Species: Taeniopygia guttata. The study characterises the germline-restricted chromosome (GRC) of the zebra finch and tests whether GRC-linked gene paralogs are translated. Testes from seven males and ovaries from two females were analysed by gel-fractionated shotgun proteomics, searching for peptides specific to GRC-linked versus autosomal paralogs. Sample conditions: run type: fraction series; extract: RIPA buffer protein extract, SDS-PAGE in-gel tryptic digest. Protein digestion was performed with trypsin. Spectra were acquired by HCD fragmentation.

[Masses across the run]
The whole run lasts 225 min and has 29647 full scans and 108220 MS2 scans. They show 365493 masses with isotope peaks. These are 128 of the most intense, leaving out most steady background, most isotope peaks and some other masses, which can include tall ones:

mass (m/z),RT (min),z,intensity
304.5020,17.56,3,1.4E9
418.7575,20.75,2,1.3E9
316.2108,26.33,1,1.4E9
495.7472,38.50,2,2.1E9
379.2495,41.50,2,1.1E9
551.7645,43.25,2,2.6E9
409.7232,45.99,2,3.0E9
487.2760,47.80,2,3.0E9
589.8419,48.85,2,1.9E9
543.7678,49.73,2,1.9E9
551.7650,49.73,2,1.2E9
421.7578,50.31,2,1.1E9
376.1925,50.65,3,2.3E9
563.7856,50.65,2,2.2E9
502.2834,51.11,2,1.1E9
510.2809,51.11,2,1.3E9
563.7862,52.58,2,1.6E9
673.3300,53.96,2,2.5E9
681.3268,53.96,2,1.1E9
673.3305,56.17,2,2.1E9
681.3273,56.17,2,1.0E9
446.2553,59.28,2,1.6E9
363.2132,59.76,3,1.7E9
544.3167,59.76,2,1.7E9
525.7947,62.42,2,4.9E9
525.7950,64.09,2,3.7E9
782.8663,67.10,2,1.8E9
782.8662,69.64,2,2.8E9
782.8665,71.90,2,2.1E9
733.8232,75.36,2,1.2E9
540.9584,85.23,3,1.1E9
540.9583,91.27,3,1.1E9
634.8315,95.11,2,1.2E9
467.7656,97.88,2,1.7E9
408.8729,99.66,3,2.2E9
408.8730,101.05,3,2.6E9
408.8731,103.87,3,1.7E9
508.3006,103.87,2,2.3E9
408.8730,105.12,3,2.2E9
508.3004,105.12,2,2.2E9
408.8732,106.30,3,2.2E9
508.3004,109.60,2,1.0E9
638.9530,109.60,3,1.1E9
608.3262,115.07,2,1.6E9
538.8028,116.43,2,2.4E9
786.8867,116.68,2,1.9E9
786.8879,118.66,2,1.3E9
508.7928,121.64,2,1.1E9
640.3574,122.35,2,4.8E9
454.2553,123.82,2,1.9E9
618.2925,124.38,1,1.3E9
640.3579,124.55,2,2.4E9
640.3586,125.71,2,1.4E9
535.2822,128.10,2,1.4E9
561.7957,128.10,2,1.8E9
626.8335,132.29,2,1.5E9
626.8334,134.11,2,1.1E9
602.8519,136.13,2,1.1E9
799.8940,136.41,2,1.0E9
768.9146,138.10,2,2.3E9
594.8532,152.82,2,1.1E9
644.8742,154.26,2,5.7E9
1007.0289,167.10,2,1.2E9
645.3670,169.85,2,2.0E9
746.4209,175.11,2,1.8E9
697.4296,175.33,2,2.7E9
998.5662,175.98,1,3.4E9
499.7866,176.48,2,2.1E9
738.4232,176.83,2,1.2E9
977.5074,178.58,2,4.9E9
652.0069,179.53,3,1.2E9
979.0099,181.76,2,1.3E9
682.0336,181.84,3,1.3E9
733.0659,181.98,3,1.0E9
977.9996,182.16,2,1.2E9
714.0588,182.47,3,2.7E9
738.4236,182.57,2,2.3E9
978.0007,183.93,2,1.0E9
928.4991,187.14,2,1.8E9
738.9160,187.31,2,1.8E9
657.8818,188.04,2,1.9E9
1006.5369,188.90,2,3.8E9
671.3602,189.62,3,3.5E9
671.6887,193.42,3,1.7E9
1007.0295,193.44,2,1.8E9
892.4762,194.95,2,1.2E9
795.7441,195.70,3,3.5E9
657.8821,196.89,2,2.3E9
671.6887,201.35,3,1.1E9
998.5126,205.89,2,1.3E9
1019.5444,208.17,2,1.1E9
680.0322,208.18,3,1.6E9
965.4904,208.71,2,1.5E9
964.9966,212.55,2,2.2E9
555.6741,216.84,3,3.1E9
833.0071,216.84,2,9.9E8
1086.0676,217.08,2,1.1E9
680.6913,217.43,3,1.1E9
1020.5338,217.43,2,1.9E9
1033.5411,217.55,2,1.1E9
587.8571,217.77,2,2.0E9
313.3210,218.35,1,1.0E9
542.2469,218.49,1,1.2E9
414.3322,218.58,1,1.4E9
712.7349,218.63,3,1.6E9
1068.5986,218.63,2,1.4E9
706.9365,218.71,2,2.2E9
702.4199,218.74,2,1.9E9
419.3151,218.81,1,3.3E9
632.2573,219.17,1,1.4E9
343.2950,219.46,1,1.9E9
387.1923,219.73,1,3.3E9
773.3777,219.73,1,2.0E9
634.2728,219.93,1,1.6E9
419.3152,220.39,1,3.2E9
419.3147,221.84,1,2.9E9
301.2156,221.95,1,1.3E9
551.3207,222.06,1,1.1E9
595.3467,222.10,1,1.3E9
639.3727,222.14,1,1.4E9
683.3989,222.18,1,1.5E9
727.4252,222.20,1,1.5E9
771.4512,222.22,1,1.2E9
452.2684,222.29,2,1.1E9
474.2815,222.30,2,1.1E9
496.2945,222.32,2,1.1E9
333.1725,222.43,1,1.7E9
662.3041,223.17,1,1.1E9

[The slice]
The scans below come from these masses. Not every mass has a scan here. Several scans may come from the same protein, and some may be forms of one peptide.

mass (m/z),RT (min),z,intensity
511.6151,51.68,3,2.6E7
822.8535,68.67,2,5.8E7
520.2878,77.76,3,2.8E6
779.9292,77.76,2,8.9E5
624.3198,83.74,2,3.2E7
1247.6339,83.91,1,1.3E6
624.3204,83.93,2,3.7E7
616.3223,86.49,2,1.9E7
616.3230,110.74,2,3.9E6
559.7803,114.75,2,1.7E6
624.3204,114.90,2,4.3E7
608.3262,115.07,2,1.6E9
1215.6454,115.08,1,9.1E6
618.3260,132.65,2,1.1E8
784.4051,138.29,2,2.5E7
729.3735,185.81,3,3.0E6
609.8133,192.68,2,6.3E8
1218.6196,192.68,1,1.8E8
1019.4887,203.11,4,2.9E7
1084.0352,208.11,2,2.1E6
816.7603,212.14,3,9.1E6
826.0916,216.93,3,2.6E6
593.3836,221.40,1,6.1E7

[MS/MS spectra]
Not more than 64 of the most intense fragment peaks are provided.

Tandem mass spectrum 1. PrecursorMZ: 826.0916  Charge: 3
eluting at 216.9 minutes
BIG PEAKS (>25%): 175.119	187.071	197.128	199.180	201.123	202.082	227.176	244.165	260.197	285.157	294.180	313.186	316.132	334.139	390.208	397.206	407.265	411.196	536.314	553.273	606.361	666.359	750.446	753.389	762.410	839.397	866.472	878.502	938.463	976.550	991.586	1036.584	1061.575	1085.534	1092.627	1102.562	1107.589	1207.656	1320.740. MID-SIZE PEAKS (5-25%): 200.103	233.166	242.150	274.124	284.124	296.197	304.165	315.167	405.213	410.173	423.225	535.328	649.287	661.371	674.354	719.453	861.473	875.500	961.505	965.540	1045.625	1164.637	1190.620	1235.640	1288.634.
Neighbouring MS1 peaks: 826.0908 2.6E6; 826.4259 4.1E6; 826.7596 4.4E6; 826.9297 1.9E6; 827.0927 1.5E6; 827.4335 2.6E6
Peak labels:
y2: 260.197
int(PDA): 284.124
int(QIA): 313.186
b4: 397.206
y3: 407.265
y4: 535.328
y5: 606.361
b7-H2O: 674.354
y6: 719.453
b8: 839.397
b9: 938.463
y8: 976.550
b10: 1085.534
y9: 1107.589
y10: 1235.640
Peptide matches:
#1 IPDAPPTM(+15.99)VFK(+27.99)QMEQIAQFLK 0.85
#2 other 0.15
Protein: Transgelin (TAGLN, B5FXC3)

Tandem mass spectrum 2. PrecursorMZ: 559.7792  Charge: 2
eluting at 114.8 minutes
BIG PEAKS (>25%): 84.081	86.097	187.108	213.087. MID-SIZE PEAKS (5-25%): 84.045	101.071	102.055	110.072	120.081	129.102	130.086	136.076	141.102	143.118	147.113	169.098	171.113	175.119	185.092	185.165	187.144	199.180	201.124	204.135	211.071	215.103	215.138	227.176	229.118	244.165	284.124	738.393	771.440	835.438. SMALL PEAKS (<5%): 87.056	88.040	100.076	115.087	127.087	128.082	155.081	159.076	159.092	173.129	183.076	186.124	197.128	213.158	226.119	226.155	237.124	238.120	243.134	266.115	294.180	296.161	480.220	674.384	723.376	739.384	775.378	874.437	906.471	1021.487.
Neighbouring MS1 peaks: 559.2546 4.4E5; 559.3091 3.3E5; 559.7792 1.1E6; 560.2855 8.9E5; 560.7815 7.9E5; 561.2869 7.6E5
Peak labels:
K-NH3 immonium: 84.081
D immonium: 88.040
F immonium: 120.081
y1-H2O: 129.102
y1-NH3: 130.086
y1: 147.113
a2: 185.092
b2: 213.087
b3-H2O: 266.115
b3: 284.124
y2: 294.180
int(PPT): 296.161
y6-CH4SO: 674.384
y7-CH4SO: 771.440
y7: 835.438
y8: 906.471
Peptide matches:
#1 PDAPPTM(+15.99)VFK 0.95
Protein: Transgelin (TAGLN, B5FXC3)

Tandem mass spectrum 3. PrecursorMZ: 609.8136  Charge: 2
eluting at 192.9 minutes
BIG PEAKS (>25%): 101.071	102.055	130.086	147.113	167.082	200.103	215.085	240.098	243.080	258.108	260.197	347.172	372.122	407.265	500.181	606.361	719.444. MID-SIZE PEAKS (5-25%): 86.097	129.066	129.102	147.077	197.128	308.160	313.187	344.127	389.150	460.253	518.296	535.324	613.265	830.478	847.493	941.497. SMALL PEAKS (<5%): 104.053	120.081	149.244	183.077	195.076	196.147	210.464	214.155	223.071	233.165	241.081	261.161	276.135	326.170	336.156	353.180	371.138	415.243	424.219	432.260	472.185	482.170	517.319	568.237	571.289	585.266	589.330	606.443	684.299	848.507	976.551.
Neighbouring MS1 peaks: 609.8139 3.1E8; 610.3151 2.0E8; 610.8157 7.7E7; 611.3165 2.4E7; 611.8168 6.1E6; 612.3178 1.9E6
Against scan 1, the neutral mass is about 1257.64 Da lighter. Shared peaks include that scan's y2, y3, y4, y5, y6 and y8.
Peak labels:
L/I immonium: 86.097
Q immonium: 101.071
E immonium: 102.055
M immonium: 104.053
F immonium: 120.081
y1-H2O: 129.102
y1-NH3: 130.086
y1: 147.113
int(AQ): 200.103
a2: 215.085
int(FL-CO): 233.165
int(EQ-H2O): 240.098
b2: 243.080
int(EQ): 258.108
y2: 260.197
int(FL): 261.161
int(QF): 276.135
int(QIA): 313.187
a3: 344.127
int(AQF): 347.172
int(MEQ-H2O): 371.138
b3: 372.122
int(MEQ): 389.150
y3: 407.265
int(IAQF): 460.253
a4: 472.185
b4-H2O: 482.170
b4: 500.181
y4-NH3: 518.296
y4: 535.324
a5: 585.266
y5-NH3: 589.330
y5: 606.361
b5: 613.265
b6: 684.299
y6: 719.444
y7-NH3: 830.478
y8: 976.551
Peptide matches:
#1 (-17.03)-QMEQIAQFLK 0.99
Protein: Transgelin (TAGLN, B5FXC3)

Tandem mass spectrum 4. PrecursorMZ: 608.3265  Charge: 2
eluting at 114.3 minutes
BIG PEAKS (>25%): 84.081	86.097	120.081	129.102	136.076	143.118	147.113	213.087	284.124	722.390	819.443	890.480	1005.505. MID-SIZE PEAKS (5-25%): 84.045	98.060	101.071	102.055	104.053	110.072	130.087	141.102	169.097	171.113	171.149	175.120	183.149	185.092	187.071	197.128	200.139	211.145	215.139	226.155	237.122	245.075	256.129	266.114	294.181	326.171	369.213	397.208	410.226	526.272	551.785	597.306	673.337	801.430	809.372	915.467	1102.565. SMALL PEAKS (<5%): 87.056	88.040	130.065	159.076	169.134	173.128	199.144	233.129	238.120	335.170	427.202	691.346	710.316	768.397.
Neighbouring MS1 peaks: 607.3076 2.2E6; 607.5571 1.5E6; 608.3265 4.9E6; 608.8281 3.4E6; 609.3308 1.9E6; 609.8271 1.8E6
Peak labels:
K-NH3 immonium: 84.081
L/I immonium: 86.097
D immonium: 88.040
M immonium: 104.053
F immonium: 120.081
y1-H2O: 129.102
y1-NH3: 130.087
int(AP-CO): 141.102
y1: 147.113
int(DA-CO): 159.076
int(AP): 169.097
a2: 183.149
int(PD-CO): 185.092
int(DA): 187.071
b2: 211.145
int(PD): 213.087
int(PDA): 284.124
y2: 294.181
b3: 326.171
a4: 369.213
b4: 397.208
y7(2+): 410.226
int(PPTM): 427.202
int(PPTMV): 526.272
y10(2+): 551.785
int(PPTMVF): 673.337
y6: 722.390
y7-H2O: 801.430
y7: 819.443
y8: 890.480
y9: 1005.505
y10: 1102.565
Peptide matches:
#1 IPDAPPTMVFK 0.99
Protein: Transgelin (TAGLN, B5FXC3)

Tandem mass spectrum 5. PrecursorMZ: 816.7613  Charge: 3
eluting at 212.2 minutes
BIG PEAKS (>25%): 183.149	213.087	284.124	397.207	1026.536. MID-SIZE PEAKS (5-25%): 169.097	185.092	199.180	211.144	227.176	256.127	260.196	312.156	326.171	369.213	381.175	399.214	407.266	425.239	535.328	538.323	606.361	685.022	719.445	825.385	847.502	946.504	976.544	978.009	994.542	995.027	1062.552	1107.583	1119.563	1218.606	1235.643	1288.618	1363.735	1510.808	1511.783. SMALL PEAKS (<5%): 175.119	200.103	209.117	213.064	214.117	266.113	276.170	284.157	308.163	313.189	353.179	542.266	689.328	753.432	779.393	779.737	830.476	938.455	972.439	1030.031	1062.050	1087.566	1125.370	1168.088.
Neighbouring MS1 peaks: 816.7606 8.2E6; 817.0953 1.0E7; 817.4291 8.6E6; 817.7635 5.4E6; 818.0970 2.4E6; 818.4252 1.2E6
Against scan 1, this peptide measures about 27.99 Da lighter. Shared peaks include that scan's y2, y3, y4, y5, y6, y8, y9 and y10.
Peak labels:
int(AP): 169.097
a2: 183.149
int(PD-CO): 185.092
int(AQ): 200.103
b2: 211.144
int(PD): 213.087
y2: 260.196
int(FK): 276.170
int(PDA): 284.124
b3-H2O: 308.163
int(QIA): 313.189
b3: 326.171
a4: 369.213
int(PDAP): 381.175
b4: 397.207
y3: 407.266
y4: 535.328
int(PPTM(+15.99)V): 542.266
y5: 606.361
int(PPTM(+15.99)VF): 689.328
y6: 719.445
y7-NH3: 830.476
y7: 847.502
b9: 938.455
y8: 976.544
y16(2+): 978.009
y17-CH4SO(2+): 994.542
y17(2+): 1026.536
y18(2+): 1062.050
y18(2+) 13C: 1062.552
y19-CH4SO(2+): 1087.566
y9: 1107.583
y19(2+): 1119.563
y20(2+): 1168.088
y10-NH3: 1218.606
y10: 1235.643
y11: 1363.735
y12: 1510.808
Peptide matches:
#1 IPDAPPTM(+15.99)VFKQMEQIAQFLK 0.99
Protein: Transgelin (TAGLN, B5FXC3)

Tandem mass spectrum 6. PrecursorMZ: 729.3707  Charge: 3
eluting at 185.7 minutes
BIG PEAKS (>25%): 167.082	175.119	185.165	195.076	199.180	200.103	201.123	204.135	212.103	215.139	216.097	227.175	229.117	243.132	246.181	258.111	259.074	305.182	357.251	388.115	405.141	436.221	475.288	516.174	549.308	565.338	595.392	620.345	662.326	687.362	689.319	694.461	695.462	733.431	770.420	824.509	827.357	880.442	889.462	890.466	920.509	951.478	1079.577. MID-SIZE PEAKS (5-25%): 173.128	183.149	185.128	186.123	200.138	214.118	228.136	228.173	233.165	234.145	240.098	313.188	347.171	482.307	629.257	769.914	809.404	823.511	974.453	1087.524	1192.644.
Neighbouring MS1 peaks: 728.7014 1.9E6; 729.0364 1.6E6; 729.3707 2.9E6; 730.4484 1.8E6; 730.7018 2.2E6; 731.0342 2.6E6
Peak labels:
y3(2+): 173.128
b2-CH4SO: 212.103
y2: 246.181
b2-NH3: 259.074
int(QIA): 313.188
int(AQF): 347.171
b3-NH3: 388.115
b3: 405.141
b4-NH3: 516.174
y5: 565.338
b5-NH3: 629.257
y14(2+): 769.914
y14(2+) 13C: 770.420
y7: 809.404
y8: 880.442
y9: 951.478
y10: 1079.577
b9-H2O: 1087.524
y11: 1192.644
Peptide matches:
#1 QM(+15.99)EQIAQFLKAAEDYGVVK as its M+2 isotope 0.95
Protein: Transgelin (TAGLN, B5FXC3)

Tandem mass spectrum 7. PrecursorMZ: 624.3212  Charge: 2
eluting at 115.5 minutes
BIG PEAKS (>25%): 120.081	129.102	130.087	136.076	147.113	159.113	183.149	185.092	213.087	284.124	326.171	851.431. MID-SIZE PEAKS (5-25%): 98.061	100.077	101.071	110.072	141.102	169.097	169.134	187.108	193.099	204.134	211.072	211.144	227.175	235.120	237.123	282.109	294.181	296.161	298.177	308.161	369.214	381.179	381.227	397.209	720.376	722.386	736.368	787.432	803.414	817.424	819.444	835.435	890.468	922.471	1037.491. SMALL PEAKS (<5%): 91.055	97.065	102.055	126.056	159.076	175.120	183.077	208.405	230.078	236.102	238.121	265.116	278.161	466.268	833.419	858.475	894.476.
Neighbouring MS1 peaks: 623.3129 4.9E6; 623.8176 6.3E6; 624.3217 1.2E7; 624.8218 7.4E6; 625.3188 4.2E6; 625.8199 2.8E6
Peak labels:
F immonium: 120.081
y1-H2O: 129.102
y1-NH3: 130.087
y1: 147.113
a2: 183.149
b2: 211.144
int(PDA): 284.124
y2: 294.181
a3: 298.177
b3-H2O: 308.161
b3: 326.171
a4: 369.214
int(PDAP): 381.179
b4: 397.209
y6-H2O: 736.368
y7-CH4SO: 787.432
y7-H2O: 833.419
y7: 851.431
y8-CH4SO: 858.475
y8: 922.471
y9: 1037.491
Peptide matches:
#1 IPDAPP(+15.99)TM(+15.99)VFK 0.40
#2 IPDAP(+15.99)PTM(+15.99)VFK 0.30
#3 other 0.30
The fragments leave the site open.
Protein: Transgelin (TAGLN, B5FXC3), if the peptide is right

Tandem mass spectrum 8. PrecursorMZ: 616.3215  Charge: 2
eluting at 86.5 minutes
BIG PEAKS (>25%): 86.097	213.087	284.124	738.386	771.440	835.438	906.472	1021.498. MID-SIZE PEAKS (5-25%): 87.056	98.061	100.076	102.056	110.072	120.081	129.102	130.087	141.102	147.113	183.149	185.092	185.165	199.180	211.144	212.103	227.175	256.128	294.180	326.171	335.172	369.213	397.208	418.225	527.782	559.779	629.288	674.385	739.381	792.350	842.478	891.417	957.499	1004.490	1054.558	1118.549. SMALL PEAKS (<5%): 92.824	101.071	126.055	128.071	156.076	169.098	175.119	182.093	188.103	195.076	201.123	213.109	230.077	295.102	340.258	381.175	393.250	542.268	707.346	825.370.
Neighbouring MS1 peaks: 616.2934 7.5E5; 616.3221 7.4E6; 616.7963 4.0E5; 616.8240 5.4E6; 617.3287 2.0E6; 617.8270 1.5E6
Compared with scan 4, this peptide measures about 15.99 Da heavier. Recurring here: that scan's b2, b3, b4, y1 and y2. Shifted by that mass, divided by the ion's charge: scan 4's y6 to 738.386, y7 to 835.438, y7(2+) to 418.225, y8 to 906.472, y9 to 1021.498.
Peak labels:
L/I immonium: 86.097
F immonium: 120.081
y1-H2O: 129.102
y1-NH3: 130.087
int(AP-CO): 141.102
y1: 147.113
int(AP): 169.098
a2: 183.149
int(PD-CO): 185.092
b2: 211.144
int(PD): 213.087
int(PDA): 284.124
y2: 294.180
b3: 326.171
a4: 369.213
int(PDAP): 381.175
y3: 393.250
b4: 397.208
y7(2+): 418.225
y10-CH4SO(2+): 527.782
int(PPTM(+15.99)V): 542.268
y10(2+): 559.779
y6-CH4SO: 674.385
y6: 738.386
y7-CH4SO: 771.440
y7: 835.438
y8-CH4SO: 842.478
y8: 906.472
y9-CH4SO: 957.499
y9: 1021.498
y10-CH4SO: 1054.558
y10: 1118.549
Peptide matches:
#1 IPDAPPTM(+15.99)VFK 0.99
Protein: Transgelin (TAGLN, B5FXC3)

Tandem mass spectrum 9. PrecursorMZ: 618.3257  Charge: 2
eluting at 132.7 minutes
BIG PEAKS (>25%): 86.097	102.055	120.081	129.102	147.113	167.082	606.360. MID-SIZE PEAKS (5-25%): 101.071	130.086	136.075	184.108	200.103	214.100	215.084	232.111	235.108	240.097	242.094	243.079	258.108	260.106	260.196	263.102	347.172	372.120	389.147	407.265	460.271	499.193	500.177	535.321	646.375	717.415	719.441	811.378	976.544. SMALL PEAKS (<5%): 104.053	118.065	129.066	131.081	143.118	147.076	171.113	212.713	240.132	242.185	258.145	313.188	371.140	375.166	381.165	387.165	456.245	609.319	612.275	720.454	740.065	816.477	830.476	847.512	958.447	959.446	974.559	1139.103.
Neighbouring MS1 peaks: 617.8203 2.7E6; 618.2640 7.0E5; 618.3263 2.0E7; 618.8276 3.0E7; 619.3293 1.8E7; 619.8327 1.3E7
Against scan 3, this peptide measures about 17.02 Da heavier. The peaks in common include that scan's y1, y2, y3, y4, y5, y6 and y8. Moved by the same mass: that scan's b2 to 260.106, b3 to 389.147.
Peak labels:
L/I immonium: 86.097
a1: 101.071
E immonium: 102.055
M immonium: 104.053
F immonium: 120.081
y1-H2O: 129.102
y1-NH3: 130.086
y1: 147.113
int(AQ): 200.103
a2: 232.111
int(EQ-H2O): 240.097
b2-H2O: 242.094
y2-H2O: 242.185
b2-NH3: 243.079
int(EQ): 258.108
b2: 260.106
y2: 260.196
int(QIA): 313.188
int(AQF): 347.172
b3-H2O: 371.140
b3-NH3: 372.120
b3: 389.147
y3: 407.265
b4-H2O: 499.193
b4-NH3: 500.177
y4: 535.321
y5: 606.360
parent-H2O(2+): 609.319
b5-H2O: 612.275
y6: 719.441
b7-H2O: 811.378
y7-NH3: 830.476
y7: 847.512
b8-H2O: 958.447
y8: 976.544
Peptide matches:
#1 QMEQIAQFLK 0.99
Protein: Transgelin (TAGLN, B5FXC3)

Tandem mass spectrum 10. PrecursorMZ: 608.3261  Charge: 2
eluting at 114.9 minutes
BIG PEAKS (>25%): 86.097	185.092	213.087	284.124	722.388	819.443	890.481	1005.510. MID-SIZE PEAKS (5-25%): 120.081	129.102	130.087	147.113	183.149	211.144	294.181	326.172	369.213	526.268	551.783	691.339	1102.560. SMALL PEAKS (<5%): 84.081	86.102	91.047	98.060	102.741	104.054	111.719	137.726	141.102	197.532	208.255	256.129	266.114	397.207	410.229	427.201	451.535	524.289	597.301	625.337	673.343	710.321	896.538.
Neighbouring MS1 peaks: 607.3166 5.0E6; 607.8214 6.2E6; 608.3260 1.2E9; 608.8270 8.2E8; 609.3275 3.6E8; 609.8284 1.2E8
The same precursor as scan 4. Shared peaks include that scan's y2, y6, y7, y7(2+), y8, y9, y10 and y10(2+).
Peak labels:
K-NH3 immonium: 84.081
L/I immonium: 86.097
M immonium: 104.054
F immonium: 120.081
y1-H2O: 129.102
y1-NH3: 130.087
y1: 147.113
a2: 183.149
int(PD-CO): 185.092
b2: 211.144
int(PD): 213.087
int(PDA): 284.124
y2: 294.181
b3: 326.172
a4: 369.213
b4: 397.207
y7(2+): 410.229
int(PPTM): 427.201
y4: 524.289
int(PPTMV): 526.268
y10(2+): 551.783
y5: 625.337
y6: 722.388
y7: 819.443
y8: 890.481
y9: 1005.510
y10: 1102.560
Peptide matches:
#1 IPDAPPTMVFK 0.99
Protein: Transgelin (TAGLN, B5FXC3)

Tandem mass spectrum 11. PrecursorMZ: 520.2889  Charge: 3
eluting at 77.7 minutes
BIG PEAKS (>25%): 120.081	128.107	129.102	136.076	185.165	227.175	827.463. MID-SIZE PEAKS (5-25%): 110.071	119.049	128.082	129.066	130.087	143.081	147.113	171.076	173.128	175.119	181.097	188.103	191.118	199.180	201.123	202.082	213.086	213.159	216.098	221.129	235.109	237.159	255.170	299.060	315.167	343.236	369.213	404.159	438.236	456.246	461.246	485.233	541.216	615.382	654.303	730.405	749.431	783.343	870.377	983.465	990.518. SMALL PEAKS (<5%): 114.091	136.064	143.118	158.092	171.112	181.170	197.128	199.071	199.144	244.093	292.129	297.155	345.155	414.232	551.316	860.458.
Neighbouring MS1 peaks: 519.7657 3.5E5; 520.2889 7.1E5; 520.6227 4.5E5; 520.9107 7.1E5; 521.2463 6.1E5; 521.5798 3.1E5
Peak labels:
a1: 128.107
y1-H2O: 129.102
y1-NH3: 130.087
Y immonium: 136.076
y1: 147.113
int(SL-CO): 173.128
int(PV): 197.128
int(SL): 201.123
int(NS): 202.082
int(PD): 213.086
a2: 227.175
b2-H2O: 237.159
b2: 255.170
int(NSL-H2O): 297.155
int(NSL): 315.167
y3: 343.236
b3: 369.213
y8(2+): 414.232
b4-H2O: 438.236
b4: 456.246
int(PDGSK): 485.233
b5-H2O: 551.316
y6: 615.382
y7: 730.405
y8: 827.463
y9: 990.518
Peptide matches:
#1 (+42.01)-LVNSLYPDGSKPVK 0.85
#2 other 0.15
Protein: Transgelin (TAGLN, B5FXC3)

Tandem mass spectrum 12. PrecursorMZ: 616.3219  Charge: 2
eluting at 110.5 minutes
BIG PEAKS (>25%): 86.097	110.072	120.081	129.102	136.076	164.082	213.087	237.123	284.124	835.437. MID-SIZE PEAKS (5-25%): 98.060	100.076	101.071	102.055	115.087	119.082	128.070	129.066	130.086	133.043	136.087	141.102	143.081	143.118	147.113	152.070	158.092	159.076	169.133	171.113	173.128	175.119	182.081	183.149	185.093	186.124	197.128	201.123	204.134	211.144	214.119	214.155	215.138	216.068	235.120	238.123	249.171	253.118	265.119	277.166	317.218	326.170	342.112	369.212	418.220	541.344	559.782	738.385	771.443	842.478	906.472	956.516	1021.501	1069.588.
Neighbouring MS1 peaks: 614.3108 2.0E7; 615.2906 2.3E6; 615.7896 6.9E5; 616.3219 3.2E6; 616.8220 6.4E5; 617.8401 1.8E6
Same precursor as scan 8, but 24 min later. Recurring here: scan 8's b3, y1, y6, y7, y7(2+), y8, y9 and y10(2+).
Peak labels:
L/I immonium: 86.097
F immonium: 120.081
y1-H2O: 129.102
y1-NH3: 130.086
y1: 147.113
a2: 183.149
b2: 211.144
int(PDA): 284.124
b3: 326.170
y7(2+): 418.220
y10(2+): 559.782
y6: 738.385
y7-CH4SO: 771.443
y7: 835.437
y8-CH4SO: 842.478
y8: 906.472
y9: 1021.501
Peptide matches:
#1 IPDAPPTM(+15.99)VFK 0.99
Protein: Transgelin (TAGLN, B5FXC3)

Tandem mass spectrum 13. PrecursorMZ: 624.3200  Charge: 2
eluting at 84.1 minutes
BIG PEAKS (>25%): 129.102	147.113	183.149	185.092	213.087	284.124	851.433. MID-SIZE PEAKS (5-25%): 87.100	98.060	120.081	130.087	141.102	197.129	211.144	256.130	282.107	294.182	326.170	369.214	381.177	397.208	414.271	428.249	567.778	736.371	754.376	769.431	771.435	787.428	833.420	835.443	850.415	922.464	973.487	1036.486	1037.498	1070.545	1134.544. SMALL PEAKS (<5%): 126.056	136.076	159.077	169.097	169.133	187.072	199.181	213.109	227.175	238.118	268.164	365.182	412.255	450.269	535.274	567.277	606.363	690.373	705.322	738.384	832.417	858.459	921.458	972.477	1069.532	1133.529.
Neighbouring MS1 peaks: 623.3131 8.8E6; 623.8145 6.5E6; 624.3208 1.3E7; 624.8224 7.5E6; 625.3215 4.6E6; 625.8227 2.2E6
Relative to scan 4, this peptide measures about 31.99 Da heavier. The peaks in common include scan 4's b2, b3, b4, y1 and y2. Moved by the same mass: scan 4's y6 to 754.376, y7 to 851.433, y8 to 922.464, y9 to 1037.498, y10 to 1134.544.
Peak labels:
F immonium: 120.081
y1-H2O: 129.102
y1-NH3: 130.087
y1: 147.113
a2: 183.149
b2: 211.144
int(PDA): 284.124
y2: 294.182
b3: 326.170
a4: 369.214
int(PDAP): 381.177
b4: 397.208
y10(2+): 567.778
int(PPTM(+31.99)VF): 705.322
y6-H2O: 736.371
y6: 754.376
y7-H2O: 833.420
y7: 851.433
y8: 922.464
y9: 1037.498
y10: 1134.544
Peptide matches:
#1 IPDAPPTM(+31.99)VFK 0.85
#2 other 0.15
Protein: Transgelin (TAGLN, B5FXC3)

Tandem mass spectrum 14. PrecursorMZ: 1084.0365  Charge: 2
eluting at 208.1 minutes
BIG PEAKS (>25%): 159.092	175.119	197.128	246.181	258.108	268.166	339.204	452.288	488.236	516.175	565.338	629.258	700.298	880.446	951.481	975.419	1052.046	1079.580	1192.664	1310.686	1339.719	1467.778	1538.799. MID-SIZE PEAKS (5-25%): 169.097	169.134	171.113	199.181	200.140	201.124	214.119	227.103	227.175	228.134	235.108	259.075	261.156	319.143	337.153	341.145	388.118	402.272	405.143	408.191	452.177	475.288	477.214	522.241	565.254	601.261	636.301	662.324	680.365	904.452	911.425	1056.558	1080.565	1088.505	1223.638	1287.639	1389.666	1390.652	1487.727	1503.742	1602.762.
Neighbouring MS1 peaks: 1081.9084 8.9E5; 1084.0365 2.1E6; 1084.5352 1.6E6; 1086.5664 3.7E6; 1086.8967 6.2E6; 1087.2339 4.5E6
Peak labels:
int(KA): 200.140
y2: 246.181
int(EQ): 258.108
b2: 259.075
b3: 388.118
y4: 402.272
int(M(+15.99)EQ): 405.143
b4-CH4SO: 452.177
b4: 516.175
y5: 565.338
a5: 601.261
b5: 629.258
b6-CH4SO: 636.301
y6: 680.365
b6: 700.298
y8: 880.446
b8-CH4SO: 911.425
y9: 951.481
b8: 975.419
parent-CH4SO(2+): 1052.046
y10: 1079.580
b9: 1088.505
y11: 1192.664
b11-CH4SO: 1223.638
b11: 1287.639
y12: 1339.719
y13: 1467.778
b13: 1487.727
y14: 1538.799
b14: 1602.762
Peptide matches:
#1 (-17.03)-QM(+15.99)EQIAQFLKAAEDYGVVK 0.99
Protein: Transgelin (TAGLN, B5FXC3)

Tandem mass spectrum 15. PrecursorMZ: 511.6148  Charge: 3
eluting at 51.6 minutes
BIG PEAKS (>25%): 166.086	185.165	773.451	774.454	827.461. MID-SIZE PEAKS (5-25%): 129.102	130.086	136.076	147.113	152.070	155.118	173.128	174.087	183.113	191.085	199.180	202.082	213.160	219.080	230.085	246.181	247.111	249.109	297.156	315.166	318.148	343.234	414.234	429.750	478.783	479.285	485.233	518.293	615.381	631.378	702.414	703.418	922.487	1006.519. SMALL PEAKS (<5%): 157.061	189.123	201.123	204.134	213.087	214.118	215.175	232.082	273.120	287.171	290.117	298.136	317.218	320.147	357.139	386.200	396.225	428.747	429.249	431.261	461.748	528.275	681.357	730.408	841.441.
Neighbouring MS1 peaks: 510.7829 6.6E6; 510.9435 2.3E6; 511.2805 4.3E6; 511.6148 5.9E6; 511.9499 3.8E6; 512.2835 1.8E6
Peak labels: -
Peptide matches: unknown

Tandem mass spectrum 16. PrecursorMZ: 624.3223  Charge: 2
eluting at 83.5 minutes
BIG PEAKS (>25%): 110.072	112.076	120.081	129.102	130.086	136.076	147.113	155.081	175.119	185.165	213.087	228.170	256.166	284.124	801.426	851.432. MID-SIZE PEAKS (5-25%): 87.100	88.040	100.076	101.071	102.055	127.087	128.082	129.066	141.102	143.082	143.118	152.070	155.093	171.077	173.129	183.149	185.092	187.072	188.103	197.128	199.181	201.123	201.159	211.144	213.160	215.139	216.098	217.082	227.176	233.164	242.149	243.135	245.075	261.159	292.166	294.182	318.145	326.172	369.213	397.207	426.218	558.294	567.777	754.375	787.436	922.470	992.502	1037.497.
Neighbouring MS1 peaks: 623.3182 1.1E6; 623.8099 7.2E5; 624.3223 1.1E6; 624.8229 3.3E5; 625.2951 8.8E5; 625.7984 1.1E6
Compared with scan 12, this peptide measures about 16.00 Da heavier. Shared peaks include scan 12's b2, b3 and y1. Moved by the same mass, divided by the ion's charge: that scan's y6 to 754.375, y7 to 851.432, y7(2+) to 426.218, y8 to 922.470, y9 to 1037.497.
Peak labels:
D immonium: 88.040
F immonium: 120.081
y1-H2O: 129.102
y1-NH3: 130.086
y1: 147.113
a2: 183.149
b2: 211.144
int(PDA): 284.124
y2: 294.182
b3: 326.172
a4: 369.213
b4: 397.207
y7(2+): 426.218
y10(2+): 567.777
y6: 754.375
y7-CH4SO: 787.436
y7: 851.432
y8: 922.470
y9: 1037.497
Peptide matches:
#1 IPDAPP(+15.99)TM(+15.99)VFK 0.65
#2 IPDAP(+15.99)PTM(+15.99)VFK 0.05
#3 other 0.30
The fragments leave the site open.
Protein: Transgelin (TAGLN, B5FXC3), if the peptide is right

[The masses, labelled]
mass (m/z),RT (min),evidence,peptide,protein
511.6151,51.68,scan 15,unknown,-
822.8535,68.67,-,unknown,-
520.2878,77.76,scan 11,(+42.01)-LVNSLYPDGSKPVK,TAGLN
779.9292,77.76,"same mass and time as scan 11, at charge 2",(+42.01)-LVNSLYPDGSKPVK,TAGLN
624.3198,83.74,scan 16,IPDAPP(+15.99)TM(+15.99)VFK (uncertain),"TAGLN, if the peptide is right"
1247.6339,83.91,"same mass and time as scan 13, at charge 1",IPDAPPTM(+31.99)VFK,TAGLN
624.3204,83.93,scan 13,IPDAPPTM(+31.99)VFK,TAGLN
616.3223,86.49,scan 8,IPDAPPTM(+15.99)VFK,TAGLN
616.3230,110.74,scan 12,IPDAPPTM(+15.99)VFK,TAGLN
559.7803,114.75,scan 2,PDAPPTM(+15.99)VFK,TAGLN
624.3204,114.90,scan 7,IPDAPP(+15.99)TM(+15.99)VFK (only a guess),"TAGLN, if the peptide is right"
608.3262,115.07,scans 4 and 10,IPDAPPTMVFK,TAGLN
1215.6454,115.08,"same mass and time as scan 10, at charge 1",IPDAPPTMVFK,TAGLN
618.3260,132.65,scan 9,QMEQIAQFLK,TAGLN
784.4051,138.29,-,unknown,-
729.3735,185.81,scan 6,QM(+15.99)EQIAQFLKAAEDYGVVK as its M+2 isotope,TAGLN
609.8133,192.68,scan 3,(-17.03)-QMEQIAQFLK,TAGLN
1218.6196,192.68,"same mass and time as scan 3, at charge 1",(-17.03)-QMEQIAQFLK,TAGLN
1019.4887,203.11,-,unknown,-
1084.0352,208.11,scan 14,(-17.03)-QM(+15.99)EQIAQFLKAAEDYGVVK,TAGLN
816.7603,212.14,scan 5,IPDAPPTM(+15.99)VFKQMEQIAQFLK,TAGLN
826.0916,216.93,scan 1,IPDAPPTM(+15.99)VFK(+27.99)QMEQIAQFLK,TAGLN
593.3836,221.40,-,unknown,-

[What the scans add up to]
- Scans 1, 2, 3, 4, 5, 6, 8, 9, 10, 11, 12, 13 and 14: 6 peptides of Transgelin (TAGLN, B5FXC3). These scans cover residues 65-108 of its 152 residues. Scans 7 and 16 may belong here too.